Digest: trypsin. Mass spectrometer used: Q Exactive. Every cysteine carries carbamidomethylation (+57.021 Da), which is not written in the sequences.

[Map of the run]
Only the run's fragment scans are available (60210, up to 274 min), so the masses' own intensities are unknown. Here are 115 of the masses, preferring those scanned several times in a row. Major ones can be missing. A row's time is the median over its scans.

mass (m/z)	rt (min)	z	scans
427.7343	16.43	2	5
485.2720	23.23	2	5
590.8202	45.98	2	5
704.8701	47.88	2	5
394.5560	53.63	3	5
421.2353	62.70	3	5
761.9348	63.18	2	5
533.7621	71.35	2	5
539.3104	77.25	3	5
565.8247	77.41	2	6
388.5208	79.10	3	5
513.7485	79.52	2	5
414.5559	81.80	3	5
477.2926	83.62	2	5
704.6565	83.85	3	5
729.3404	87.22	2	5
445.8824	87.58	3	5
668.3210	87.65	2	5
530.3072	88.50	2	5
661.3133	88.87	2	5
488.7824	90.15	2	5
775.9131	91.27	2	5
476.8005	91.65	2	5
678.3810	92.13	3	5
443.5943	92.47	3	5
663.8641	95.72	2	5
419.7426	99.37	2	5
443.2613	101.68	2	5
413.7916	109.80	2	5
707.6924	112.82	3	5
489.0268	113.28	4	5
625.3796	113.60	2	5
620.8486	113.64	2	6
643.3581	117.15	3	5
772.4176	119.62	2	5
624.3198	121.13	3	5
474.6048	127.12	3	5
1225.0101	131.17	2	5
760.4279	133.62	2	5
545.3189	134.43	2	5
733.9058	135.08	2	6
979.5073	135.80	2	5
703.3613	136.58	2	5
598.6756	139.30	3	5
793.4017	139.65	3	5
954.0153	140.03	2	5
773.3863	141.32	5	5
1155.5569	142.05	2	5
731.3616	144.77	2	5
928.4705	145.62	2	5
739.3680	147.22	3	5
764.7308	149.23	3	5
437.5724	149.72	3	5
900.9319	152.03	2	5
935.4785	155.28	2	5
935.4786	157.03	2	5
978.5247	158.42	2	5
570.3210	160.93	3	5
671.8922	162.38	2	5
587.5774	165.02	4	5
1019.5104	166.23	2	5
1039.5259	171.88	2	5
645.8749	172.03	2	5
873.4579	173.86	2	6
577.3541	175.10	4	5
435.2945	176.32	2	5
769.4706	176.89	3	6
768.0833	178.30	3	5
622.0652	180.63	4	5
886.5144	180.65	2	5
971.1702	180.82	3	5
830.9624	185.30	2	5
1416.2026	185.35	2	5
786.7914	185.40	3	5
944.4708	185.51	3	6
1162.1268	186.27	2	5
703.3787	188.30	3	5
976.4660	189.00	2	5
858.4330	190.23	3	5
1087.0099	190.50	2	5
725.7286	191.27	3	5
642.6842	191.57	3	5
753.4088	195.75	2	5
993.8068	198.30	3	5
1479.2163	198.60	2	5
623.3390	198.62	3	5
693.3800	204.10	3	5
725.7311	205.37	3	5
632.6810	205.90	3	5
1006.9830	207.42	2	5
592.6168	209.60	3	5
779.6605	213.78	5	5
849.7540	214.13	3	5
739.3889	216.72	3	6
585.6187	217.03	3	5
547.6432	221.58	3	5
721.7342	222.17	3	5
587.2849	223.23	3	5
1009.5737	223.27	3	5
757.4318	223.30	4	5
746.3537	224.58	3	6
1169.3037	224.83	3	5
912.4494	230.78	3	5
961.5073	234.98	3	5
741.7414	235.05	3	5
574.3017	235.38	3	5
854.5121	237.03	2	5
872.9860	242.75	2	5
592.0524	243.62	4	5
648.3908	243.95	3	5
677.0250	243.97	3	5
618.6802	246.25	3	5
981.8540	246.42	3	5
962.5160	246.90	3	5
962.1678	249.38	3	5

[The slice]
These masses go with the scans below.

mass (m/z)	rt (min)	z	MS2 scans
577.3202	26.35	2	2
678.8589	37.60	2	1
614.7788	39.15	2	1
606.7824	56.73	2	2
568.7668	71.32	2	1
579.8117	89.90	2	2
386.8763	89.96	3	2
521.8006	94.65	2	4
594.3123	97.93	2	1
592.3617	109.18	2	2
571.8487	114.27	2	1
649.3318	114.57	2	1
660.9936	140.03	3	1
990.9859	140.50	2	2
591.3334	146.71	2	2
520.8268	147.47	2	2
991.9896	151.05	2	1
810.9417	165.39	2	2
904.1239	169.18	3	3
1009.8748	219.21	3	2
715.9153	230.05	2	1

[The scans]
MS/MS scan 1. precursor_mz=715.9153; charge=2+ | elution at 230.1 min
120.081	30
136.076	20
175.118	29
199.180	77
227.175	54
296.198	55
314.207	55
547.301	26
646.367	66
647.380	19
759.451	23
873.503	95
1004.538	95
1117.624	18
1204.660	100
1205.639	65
Peptide: LLSLMNIVMQLR
Certainty: very high
Ions assigned:
175.118 → y1+
547.301 → y4+
646.367 → y5+
759.451 → y6+
873.503 → y7+
1004.538 → y8+
1117.624 → y9+
1204.660 → y10+
227.175 → b2+
314.207 → b3+
296.198 → b3-H2O+
199.180 → a2+

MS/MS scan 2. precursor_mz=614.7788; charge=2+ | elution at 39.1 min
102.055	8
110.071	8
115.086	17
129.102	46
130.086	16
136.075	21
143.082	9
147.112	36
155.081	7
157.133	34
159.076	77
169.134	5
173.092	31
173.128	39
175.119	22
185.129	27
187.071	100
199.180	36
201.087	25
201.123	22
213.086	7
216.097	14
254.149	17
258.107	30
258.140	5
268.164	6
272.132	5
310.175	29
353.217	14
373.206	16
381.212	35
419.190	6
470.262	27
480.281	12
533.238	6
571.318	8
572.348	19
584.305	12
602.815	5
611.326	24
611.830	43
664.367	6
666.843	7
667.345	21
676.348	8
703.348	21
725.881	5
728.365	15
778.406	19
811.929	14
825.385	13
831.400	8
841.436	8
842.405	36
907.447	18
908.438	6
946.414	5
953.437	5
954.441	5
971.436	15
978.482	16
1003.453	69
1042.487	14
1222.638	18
Peptide: DAAENTM[Oxidation]VAYK
Certainty: very high
Ions assigned:
147.112 → y1+
310.175 → y2+
381.212 → y3+
480.281 → y4+
728.365 → y6+
842.405 → y7+
1042.487 → y9+
187.071 → b2+
258.107 → b3+
129.102 → y1-H2O+
130.086 → y1-NH3+
664.367 → y6-CH4SO+
778.406 → y7-CH4SO+
825.385 → y7-NH3+
907.447 → y8-CH4SO+
953.437 → y8-H2O+
978.482 → y9-CH4SO+
159.076 → a2+
102.055 → immonium E
136.075 → immonium Y
954.441 → y8-H2O+ M+1

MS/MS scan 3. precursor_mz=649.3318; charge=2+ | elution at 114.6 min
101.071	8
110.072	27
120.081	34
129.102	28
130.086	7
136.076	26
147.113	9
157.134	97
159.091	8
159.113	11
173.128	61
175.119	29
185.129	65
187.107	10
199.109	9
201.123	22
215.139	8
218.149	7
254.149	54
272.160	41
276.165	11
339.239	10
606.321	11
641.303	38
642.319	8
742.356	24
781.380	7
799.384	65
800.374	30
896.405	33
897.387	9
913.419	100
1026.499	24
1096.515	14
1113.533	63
Peptide: ALSLNGTSFM[Oxidation]AR[Methyl]
Certainty: very low
Ions assigned:
641.303 → y5+
742.356 → y6+
799.384 → y7+
913.419 → y8+
1026.499 → y9+
1113.533 → y10+
185.129 → b2+
272.160 → b3+
896.405 → y8-NH3+
1096.515 → y10-NH3+
254.149 → b3-H2O+
157.134 → a2+
173.128 → LS-CO internal
201.123 → LS internal
120.081 → immonium F

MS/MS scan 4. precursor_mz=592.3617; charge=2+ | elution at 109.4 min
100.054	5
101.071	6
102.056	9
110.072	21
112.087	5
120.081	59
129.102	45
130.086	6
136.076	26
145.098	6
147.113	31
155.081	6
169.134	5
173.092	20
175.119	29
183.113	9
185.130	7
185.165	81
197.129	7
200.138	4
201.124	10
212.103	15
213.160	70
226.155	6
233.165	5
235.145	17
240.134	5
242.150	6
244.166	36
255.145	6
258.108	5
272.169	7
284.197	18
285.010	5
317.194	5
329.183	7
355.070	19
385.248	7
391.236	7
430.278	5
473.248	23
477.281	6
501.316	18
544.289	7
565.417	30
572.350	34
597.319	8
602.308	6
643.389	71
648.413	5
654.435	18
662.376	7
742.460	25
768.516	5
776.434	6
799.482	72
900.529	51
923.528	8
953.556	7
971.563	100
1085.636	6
Peptide: VLATGVAAALAAR
Certainty: very high
Ions assigned:
175.119 → y1+
317.194 → y3+
430.278 → y4+
501.316 → y5+
572.350 → y6+
643.389 → y7+
742.460 → y8+
799.482 → y9+
900.529 → y10+
971.563 → y11+
213.160 → b2+
284.197 → b3+
385.248 → b4+
953.556 → y11-H2O+
477.281 → y11-H2O++
185.165 → a2+
145.098 → AT-CO internal
155.081 → AT-H2O internal
173.092 → AT internal
185.130 → LA internal
242.150 → VAA internal
329.183 → ATGV internal
112.087 → immonium R-NH3

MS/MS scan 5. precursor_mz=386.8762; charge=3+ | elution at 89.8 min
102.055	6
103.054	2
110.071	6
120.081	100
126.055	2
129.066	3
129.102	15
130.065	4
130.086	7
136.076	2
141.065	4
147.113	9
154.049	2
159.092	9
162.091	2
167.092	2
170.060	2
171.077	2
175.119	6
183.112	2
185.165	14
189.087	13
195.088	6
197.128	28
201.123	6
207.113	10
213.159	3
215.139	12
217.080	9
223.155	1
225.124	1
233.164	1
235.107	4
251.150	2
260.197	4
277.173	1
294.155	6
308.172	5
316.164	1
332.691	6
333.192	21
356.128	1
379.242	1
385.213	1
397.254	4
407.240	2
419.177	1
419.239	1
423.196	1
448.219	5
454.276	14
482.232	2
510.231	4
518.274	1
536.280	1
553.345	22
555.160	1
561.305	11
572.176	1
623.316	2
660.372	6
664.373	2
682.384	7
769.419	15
Peptide: ELFSEVGHLK
Certainty: very high
Ions assigned:
147.113 → y1+
260.197 → y2+
397.254 → y3+
454.276 → y4+
553.345 → y5+
277.173 → y5++
682.384 → y6+
769.419 → y7+
385.213 → y7++
129.102 → y1-H2O+
130.086 → y1-NH3+
379.242 → y3-H2O+
664.373 → y6-H2O+
332.691 → y6-H2O++
225.124 → b2-H2O+
102.055 → a1+
215.139 → a2+
167.092 → GH-CO internal
189.087 → SE-CO internal
195.088 → GH internal
207.113 → FS-CO internal
217.080 → SE internal
223.155 → HL-CO internal
235.107 → FS internal
251.150 → HL internal
294.155 → VGH internal
308.172 → GHL internal
407.240 → VGHL internal
423.196 → EVGH internal
110.071 → immonium H
120.081 → immonium F

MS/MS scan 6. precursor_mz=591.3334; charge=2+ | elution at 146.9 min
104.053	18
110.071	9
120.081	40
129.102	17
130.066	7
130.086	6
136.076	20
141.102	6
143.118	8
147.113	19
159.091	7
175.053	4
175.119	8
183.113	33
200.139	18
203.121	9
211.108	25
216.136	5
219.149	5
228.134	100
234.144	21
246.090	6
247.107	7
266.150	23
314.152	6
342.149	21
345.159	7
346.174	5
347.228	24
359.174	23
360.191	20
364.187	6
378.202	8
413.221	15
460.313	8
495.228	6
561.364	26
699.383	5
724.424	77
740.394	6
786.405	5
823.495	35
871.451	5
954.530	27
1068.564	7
Peptide: LNMVYTLLSK
Certainty: very high
Ions assigned:
147.113 → y1+
234.144 → y2+
347.228 → y3+
460.313 → y4+
561.364 → y5+
724.424 → y6+
823.495 → y7+
954.530 → y8+
1068.564 → y9+
228.134 → b2+
359.174 → b3+
129.102 → y1-H2O+
130.086 → y1-NH3+
216.136 → y2-H2O+
211.108 → b2-NH3+
342.149 → b3-NH3+
200.139 → a2+
246.090 → NM internal
345.159 → NMV internal
346.174 → VYT-H2O internal
360.191 → YTL-H2O internal
364.187 → VYT internal
378.202 → YTL internal
495.228 → MVYT internal
104.053 → immonium M
136.076 → immonium Y

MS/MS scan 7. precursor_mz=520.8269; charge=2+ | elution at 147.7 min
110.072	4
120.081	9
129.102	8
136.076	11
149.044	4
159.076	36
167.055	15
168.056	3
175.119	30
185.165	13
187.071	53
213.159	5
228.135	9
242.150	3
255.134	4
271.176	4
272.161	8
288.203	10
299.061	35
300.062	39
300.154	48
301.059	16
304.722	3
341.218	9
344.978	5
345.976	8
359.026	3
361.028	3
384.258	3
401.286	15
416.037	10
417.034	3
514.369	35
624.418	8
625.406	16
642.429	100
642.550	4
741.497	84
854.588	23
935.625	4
Peptide: unassigned

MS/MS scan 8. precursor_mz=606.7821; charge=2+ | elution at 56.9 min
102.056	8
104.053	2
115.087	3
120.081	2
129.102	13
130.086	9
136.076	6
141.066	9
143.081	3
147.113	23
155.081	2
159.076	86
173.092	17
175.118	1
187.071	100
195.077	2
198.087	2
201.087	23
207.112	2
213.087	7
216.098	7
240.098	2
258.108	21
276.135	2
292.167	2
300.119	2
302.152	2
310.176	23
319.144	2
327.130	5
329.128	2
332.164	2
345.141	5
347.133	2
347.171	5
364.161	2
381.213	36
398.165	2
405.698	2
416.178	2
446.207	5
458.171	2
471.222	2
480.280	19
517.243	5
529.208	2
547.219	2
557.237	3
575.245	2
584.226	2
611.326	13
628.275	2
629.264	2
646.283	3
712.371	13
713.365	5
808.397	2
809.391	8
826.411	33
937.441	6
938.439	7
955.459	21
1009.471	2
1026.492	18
Against scan 2, this peptide measures about 15.99 Da lighter. Recurring here: scan 2's b2+, b3+, y1+, y2+, y3+ and y4+. Shifted by that mass: that scan's y6+ to 712.371, y7+ to 826.411, y9+ to 1026.492.
Peptide: DAAENTMVAYK
Certainty: very high
Ions assigned:
147.113 → y1+
310.176 → y2+
381.213 → y3+
480.280 → y4+
611.326 → y5+
712.371 → y6+
826.411 → y7+
955.459 → y8+
1026.492 → y9+
187.071 → b2+
258.108 → b3+
129.102 → y1-H2O+
130.086 → y1-NH3+
292.167 → y2-H2O+
808.397 → y7-H2O+
809.391 → y7-NH3+
937.441 → y8-H2O+
1009.471 → y9-NH3+
240.098 → b3-H2O+
584.226 → b6-H2O+
159.076 → a2+
115.087 → AA-CO internal
143.081 → AA internal
173.092 → AE-CO internal
198.087 → NT-H2O internal
201.087 → AE internal
216.098 → NT internal
302.152 → MVA internal
327.130 → ENT-H2O internal
332.164 → TMV internal
345.141 → ENT internal
416.178 → AENT internal
446.207 → NTMV internal
102.056 → immonium E
104.053 → immonium M
136.076 → immonium Y
938.439 → y8-H2O+ M+1

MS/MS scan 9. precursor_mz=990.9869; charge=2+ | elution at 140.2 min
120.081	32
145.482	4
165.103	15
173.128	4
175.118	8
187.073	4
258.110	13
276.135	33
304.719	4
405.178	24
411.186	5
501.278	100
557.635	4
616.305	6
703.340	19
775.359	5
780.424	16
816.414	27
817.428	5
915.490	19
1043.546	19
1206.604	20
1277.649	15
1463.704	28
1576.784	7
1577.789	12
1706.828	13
Peptide: FQELGEAYQVLSDPTQR
Certainty: very high
Ions assigned:
175.118 → y1+
501.278 → y4+
616.305 → y5+
703.340 → y6+
816.414 → y7+
915.490 → y8+
1043.546 → y9+
1206.604 → y10+
1277.649 → y11+
1463.704 → y13+
1576.784 → y14+
276.135 → b2+
405.178 → b3+
775.359 → b7+
258.110 → QE internal
120.081 → immonium F
1577.789 → y14+ M+1

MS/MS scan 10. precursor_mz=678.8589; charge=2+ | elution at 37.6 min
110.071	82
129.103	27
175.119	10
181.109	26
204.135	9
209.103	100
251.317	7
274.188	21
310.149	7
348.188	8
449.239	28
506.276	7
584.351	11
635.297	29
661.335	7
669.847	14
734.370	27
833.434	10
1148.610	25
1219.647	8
Peptide: HATTIVVGETGSGK
Certainty: very high
Ions assigned:
204.135 → y2+
348.188 → y4+
449.239 → y5+
635.297 → y7+
734.370 → y8+
833.434 → y9+
1148.610 → y12+
1219.647 → y13+
209.103 → b2+
310.149 → b3+
129.103 → y1-H2O+
506.276 → b5-H2O+
181.109 → a2+
669.847 → precursor-H2O++
110.071 → immonium H

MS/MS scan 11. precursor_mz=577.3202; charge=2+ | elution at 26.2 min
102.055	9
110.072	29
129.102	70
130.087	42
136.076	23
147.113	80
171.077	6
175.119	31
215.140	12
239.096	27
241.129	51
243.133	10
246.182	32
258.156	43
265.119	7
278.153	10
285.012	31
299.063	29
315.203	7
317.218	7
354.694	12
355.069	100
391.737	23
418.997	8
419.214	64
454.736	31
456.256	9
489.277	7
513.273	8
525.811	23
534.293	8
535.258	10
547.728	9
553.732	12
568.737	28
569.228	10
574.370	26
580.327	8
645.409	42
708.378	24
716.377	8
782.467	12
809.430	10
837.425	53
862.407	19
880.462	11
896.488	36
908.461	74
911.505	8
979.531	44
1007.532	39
Peptide: TRPGPAQEAVK
Certainty: very high
Ions assigned:
147.113 → y1+
246.182 → y2+
317.218 → y3+
896.488 → y9+
258.156 → b2+
580.327 → b6+
708.378 → b7+
354.694 → b7++
837.425 → b8+
419.214 → b8++
908.461 → b9+
454.736 → b9++
1007.532 → b10+
129.102 → y1-H2O+
130.087 → y1-NH3+
241.129 → b2-NH3+
809.430 → a8+
880.462 → a9+
979.531 → a10+
102.055 → immonium E

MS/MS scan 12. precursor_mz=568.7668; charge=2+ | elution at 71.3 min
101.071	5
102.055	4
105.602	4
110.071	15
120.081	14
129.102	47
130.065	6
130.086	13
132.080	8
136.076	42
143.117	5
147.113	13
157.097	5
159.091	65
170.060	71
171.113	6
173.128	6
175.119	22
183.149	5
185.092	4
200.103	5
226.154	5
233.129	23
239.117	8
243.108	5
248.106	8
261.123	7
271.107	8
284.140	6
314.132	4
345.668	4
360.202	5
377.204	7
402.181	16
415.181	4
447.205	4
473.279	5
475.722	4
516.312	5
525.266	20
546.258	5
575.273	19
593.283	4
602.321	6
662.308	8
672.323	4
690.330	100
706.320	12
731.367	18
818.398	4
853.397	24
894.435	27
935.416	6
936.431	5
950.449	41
Peptide: WPYPSETEK
Certainty: very high
Ions assigned:
147.113 → y1+
377.204 → y3+
593.283 → y5+
690.330 → y6+
345.668 → y6++
853.397 → y7+
950.449 → y8+
475.722 → y8++
284.140 → b2+
447.205 → b3+
129.102 → y1-H2O+
130.086 → y1-NH3+
575.273 → y5-H2O+
672.323 → y6-H2O+
157.097 → PS-CO internal
185.092 → PS internal
233.129 → PY-CO internal
261.123 → PY internal
415.181 → PSET internal
102.055 → immonium E
136.076 → immonium Y
159.091 → immonium W

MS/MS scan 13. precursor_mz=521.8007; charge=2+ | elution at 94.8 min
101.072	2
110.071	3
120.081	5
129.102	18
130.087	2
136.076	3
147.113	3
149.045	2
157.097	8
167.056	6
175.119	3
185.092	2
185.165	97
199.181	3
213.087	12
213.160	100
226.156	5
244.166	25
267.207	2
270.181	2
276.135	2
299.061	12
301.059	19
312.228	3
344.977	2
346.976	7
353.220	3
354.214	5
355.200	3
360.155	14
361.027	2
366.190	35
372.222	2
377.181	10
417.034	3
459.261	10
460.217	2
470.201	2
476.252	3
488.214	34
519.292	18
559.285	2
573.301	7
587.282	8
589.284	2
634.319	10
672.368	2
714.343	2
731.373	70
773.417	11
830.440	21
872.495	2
Peptide: VIVPDFQPK
Certainty: very high
Ions assigned:
147.113 → y1+
244.166 → y2+
372.222 → y3+
519.292 → y4+
634.319 → y5+
731.373 → y6+
366.190 → y6++
830.440 → y7+
213.160 → b2+
312.228 → b3+
129.102 → y1-H2O+
130.087 → y1-NH3+
226.156 → y2-H2O+
354.214 → y3-H2O+
355.200 → y3-NH3+
714.343 → y6-NH3+
185.165 → a2+
185.092 → PD-CO internal
213.087 → PD internal
276.135 → FQ internal
360.155 → PDF internal
488.214 → PDFQ internal
101.072 → immonium Q
120.081 → immonium F

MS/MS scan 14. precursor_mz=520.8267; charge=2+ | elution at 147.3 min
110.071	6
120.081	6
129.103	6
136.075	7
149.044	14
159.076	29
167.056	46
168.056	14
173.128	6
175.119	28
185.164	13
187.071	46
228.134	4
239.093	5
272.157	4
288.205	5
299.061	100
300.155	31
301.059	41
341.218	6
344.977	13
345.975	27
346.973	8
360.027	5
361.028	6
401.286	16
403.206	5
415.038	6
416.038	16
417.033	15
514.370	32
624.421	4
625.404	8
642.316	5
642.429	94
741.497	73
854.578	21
Peptide: no confident match

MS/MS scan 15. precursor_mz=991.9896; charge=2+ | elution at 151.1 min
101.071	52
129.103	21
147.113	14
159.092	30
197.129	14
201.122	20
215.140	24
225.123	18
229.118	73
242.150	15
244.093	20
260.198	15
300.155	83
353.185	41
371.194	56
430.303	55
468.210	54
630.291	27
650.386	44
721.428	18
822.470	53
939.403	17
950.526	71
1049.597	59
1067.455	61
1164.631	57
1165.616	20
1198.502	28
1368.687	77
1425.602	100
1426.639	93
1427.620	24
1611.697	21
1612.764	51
Peptide: ELQDEGFDVQTAGYGLLK
Certainty: very high
Ions assigned:
147.113 → y1+
260.198 → y2+
430.303 → y4+
650.386 → y6+
721.428 → y7+
822.470 → y8+
950.526 → y9+
1049.597 → y10+
1164.631 → y11+
1612.764 → y15+
371.194 → b3+
129.103 → y1-H2O+
225.123 → b2-H2O+
353.185 → b3-H2O+
468.210 → b4-H2O+
215.140 → a2+
242.150 → LQ internal
244.093 → QD internal
101.071 → immonium Q

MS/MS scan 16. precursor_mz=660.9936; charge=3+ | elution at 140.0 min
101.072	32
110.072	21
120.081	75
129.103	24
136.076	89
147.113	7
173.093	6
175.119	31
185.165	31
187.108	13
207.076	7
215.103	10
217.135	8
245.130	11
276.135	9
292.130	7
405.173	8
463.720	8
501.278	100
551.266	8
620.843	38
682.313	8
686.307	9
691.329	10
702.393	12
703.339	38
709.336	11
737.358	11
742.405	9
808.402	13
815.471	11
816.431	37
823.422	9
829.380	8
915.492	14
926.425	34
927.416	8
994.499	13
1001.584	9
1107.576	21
Same neutral mass as scan 9, in a different charge state and at about the same time. The peaks in common include scan 9's b2+, b3+, y1+, y4+, y6+ and y8+.
Peptide: FQELGEAYQVLSDPTQR
Certainty: high
Ions assigned:
175.119 → y1+
501.278 → y4+
703.339 → y6+
915.492 → y8+
276.135 → b2+
405.173 → b3+
292.130 → YQ internal
101.072 → immonium Q
120.081 → immonium F
136.076 → immonium Y

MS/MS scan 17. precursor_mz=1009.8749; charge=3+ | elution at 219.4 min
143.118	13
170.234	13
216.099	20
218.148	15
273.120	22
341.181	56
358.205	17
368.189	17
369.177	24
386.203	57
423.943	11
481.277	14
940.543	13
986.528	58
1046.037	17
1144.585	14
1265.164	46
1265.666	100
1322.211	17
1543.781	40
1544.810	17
Peptide: unknown

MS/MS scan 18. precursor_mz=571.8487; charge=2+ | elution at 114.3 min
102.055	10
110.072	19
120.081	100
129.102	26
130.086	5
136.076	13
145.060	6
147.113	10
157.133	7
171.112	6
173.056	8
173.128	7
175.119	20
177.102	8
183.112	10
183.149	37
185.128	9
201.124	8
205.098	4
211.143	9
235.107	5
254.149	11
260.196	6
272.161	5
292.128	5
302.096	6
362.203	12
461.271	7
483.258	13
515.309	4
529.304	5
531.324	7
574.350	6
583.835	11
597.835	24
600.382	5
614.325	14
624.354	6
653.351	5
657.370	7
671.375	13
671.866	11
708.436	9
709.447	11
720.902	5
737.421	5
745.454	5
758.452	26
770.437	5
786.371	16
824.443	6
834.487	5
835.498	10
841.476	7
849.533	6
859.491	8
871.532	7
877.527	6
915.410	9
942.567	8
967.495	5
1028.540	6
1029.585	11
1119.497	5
Peptide: LSALSAQAILR
Certainty: very high
Ions assigned:
175.119 → y1+
600.382 → y5+
758.452 → y7+
871.532 → y8+
942.567 → y9+
1029.585 → y10+
515.309 → y10++
201.124 → b2+
272.161 → b3+
671.375 → b7+
183.112 → b2-H2O+
254.149 → b3-H2O+
653.351 → b7-H2O+
173.128 → a2+
Further peaks fit a co-eluting peptide: IGFSYLVSQK [z=2] - y1+ 147.113, b2+ 171.112, y3+ 362.203, y4+ 461.271, y6+ 737.421, y9+ 1028.540

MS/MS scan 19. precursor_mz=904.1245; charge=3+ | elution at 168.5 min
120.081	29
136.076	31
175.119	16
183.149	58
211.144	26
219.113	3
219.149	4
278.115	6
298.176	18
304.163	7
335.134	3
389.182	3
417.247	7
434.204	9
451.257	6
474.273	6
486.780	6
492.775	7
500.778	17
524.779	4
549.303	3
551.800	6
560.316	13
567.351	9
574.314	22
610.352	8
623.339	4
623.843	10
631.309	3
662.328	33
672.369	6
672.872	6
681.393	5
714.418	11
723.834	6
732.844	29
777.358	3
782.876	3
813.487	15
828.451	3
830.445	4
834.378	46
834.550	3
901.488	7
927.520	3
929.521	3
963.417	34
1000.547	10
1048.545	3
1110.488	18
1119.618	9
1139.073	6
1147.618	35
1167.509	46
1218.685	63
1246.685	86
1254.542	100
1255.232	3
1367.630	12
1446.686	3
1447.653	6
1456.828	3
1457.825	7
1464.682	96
Peptide: no reliable match

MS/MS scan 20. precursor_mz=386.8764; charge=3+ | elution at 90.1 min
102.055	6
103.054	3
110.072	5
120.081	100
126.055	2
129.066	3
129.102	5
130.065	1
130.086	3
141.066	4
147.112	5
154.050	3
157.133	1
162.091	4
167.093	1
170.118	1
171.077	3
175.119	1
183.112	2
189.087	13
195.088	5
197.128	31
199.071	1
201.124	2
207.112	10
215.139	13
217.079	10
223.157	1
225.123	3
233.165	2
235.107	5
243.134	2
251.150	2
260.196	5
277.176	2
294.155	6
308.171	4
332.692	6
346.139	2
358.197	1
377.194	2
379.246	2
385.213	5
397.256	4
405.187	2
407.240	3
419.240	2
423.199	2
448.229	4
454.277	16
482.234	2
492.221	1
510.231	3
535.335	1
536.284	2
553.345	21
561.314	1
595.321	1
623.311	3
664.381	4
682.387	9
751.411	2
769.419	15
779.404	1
Same precursor as scan 5 and at about the same time. The peaks in common include that scan's y2+, y3+, y4+, y5+, y5++, y6+, y7+ and y7++.
Peptide: ELFSEVGHLK
Certainty: very high
Ions assigned:
147.112 → y1+
260.196 → y2+
397.256 → y3+
454.277 → y4+
553.345 → y5+
277.176 → y5++
682.387 → y6+
769.419 → y7+
385.213 → y7++
243.134 → b2+
129.102 → y1-H2O+
130.086 → y1-NH3+
379.246 → y3-H2O+
664.381 → y6-H2O+
332.692 → y6-H2O++
751.411 → y7-H2O+
225.123 → b2-H2O+
102.055 → a1+
215.139 → a2+
167.093 → GH-CO internal
189.087 → SE-CO internal
195.088 → GH internal
199.071 → SE-H2O internal
207.112 → FS-CO internal
217.079 → SE internal
223.157 → HL-CO internal
235.107 → FS internal
251.150 → HL internal
294.155 → VGH internal
308.171 → GHL internal
407.240 → VGHL internal
423.199 → EVGH internal
110.072 → immonium H
120.081 → immonium F

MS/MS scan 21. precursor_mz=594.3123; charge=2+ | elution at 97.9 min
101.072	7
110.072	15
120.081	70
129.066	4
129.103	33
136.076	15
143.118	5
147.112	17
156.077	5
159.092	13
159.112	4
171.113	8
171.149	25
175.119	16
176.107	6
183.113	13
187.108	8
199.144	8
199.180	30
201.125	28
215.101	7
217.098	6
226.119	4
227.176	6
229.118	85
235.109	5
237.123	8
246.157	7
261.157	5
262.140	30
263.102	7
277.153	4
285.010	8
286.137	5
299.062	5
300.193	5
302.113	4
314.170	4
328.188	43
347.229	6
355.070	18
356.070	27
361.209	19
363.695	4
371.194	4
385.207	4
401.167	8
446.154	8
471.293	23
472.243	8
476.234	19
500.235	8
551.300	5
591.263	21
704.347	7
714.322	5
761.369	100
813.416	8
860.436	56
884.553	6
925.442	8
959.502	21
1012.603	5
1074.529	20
Peptide: IDVVGIDDVDK
Certainty: very high
Ions assigned:
147.112 → y1+
262.140 → y2+
361.209 → y3+
476.234 → y4+
591.263 → y5+
704.347 → y6+
761.369 → y7+
860.436 → y8+
959.502 → y9+
1074.529 → y10+
229.118 → b2+
328.188 → b3+
129.103 → y1-H2O+
201.125 → a2+
300.193 → a3+
143.118 → GI-CO internal
171.113 → GI internal
171.149 → VV-CO internal
187.108 → DV-CO internal
199.144 → VV internal
215.101 → DV internal
314.170 → DVV internal
371.194 → DVVG internal
385.207 → VGID internal
401.167 → GIDD internal

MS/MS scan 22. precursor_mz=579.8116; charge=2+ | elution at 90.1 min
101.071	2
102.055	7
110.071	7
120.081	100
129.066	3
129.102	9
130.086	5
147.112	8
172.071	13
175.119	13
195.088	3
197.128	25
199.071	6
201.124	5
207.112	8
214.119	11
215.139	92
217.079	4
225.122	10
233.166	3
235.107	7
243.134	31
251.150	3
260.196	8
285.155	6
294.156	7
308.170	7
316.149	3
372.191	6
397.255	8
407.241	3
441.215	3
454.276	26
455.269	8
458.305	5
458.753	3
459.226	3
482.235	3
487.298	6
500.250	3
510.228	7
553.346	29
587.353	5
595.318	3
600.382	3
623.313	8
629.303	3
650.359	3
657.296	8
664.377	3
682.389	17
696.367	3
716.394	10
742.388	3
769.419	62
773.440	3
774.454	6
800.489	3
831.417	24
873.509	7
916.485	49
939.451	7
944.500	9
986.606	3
Same neutral mass as scan 20, in a different charge state and at about the same time. Shared peaks include that scan's b2+, y1+, y2+, y3+, y4+, y5+, y6+ and y7+.
Peptide: ELFSEVGHLK
Certainty: very high
Ions assigned:
147.112 → y1+
260.196 → y2+
397.255 → y3+
454.276 → y4+
553.346 → y5+
682.389 → y6+
769.419 → y7+
916.485 → y8+
243.134 → b2+
129.102 → y1-H2O+
130.086 → y1-NH3+
664.377 → y6-H2O+
225.122 → b2-H2O+
372.191 → b3-H2O+
459.226 → b4-H2O+
441.215 → b8-H2O++
102.055 → a1+
215.139 → a2+
195.088 → GH internal
199.071 → SE-H2O internal
207.112 → FS-CO internal
217.079 → SE internal
235.107 → FS internal
251.150 → HL internal
294.156 → VGH internal
308.170 → GHL internal
316.149 → SEV internal
407.241 → VGHL internal
110.071 → immonium H
120.081 → immonium F

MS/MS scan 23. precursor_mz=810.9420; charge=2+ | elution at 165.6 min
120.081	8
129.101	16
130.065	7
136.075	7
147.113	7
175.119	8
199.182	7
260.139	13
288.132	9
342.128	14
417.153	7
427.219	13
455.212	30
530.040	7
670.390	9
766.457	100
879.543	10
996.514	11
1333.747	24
Peptide: TWPEDLLPLQPVGR
Certainty: low
Runners-up: TWPEDIIPLQPVGR, very low; TWPEDILPLQPVGR, very low
I/L variants: identical fragment masses.
Ions assigned (top candidate):
175.119 → y1+
766.457 → y7+
879.543 → y8+
1333.747 → y12+
288.132 → b2+
260.139 → a2+
342.128 → PED internal
455.212 → PEDL internal

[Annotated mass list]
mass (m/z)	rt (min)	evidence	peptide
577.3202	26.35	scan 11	TRPGPAQEAVK
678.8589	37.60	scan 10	HATTIVVGETGSGK
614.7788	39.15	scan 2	DAAENTM[Oxidation]VAYK
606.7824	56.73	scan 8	DAAENTMVAYK
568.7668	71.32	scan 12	WPYPSETEK
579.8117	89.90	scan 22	ELFSEVGHLK
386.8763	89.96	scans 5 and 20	ELFSEVGHLK
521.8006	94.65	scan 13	VIVPDFQPK
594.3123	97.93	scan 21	IDVVGIDDVDK
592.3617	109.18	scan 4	VLATGVAAALAAR
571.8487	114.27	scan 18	LSALSAQAILR
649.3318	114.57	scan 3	ALSLNGTSFM[Oxidation]AR[Methyl] (only a guess)
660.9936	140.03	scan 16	FQELGEAYQVLSDPTQR
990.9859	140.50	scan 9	FQELGEAYQVLSDPTQR
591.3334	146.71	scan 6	LNMVYTLLSK
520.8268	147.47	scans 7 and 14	unknown
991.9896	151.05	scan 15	ELQDEGFDVQTAGYGLLK
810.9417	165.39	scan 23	TWPEDLLPLQPVGR (I or L uncertain)
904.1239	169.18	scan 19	unknown
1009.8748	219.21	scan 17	unknown
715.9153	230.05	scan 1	LLSLMNIVMQLR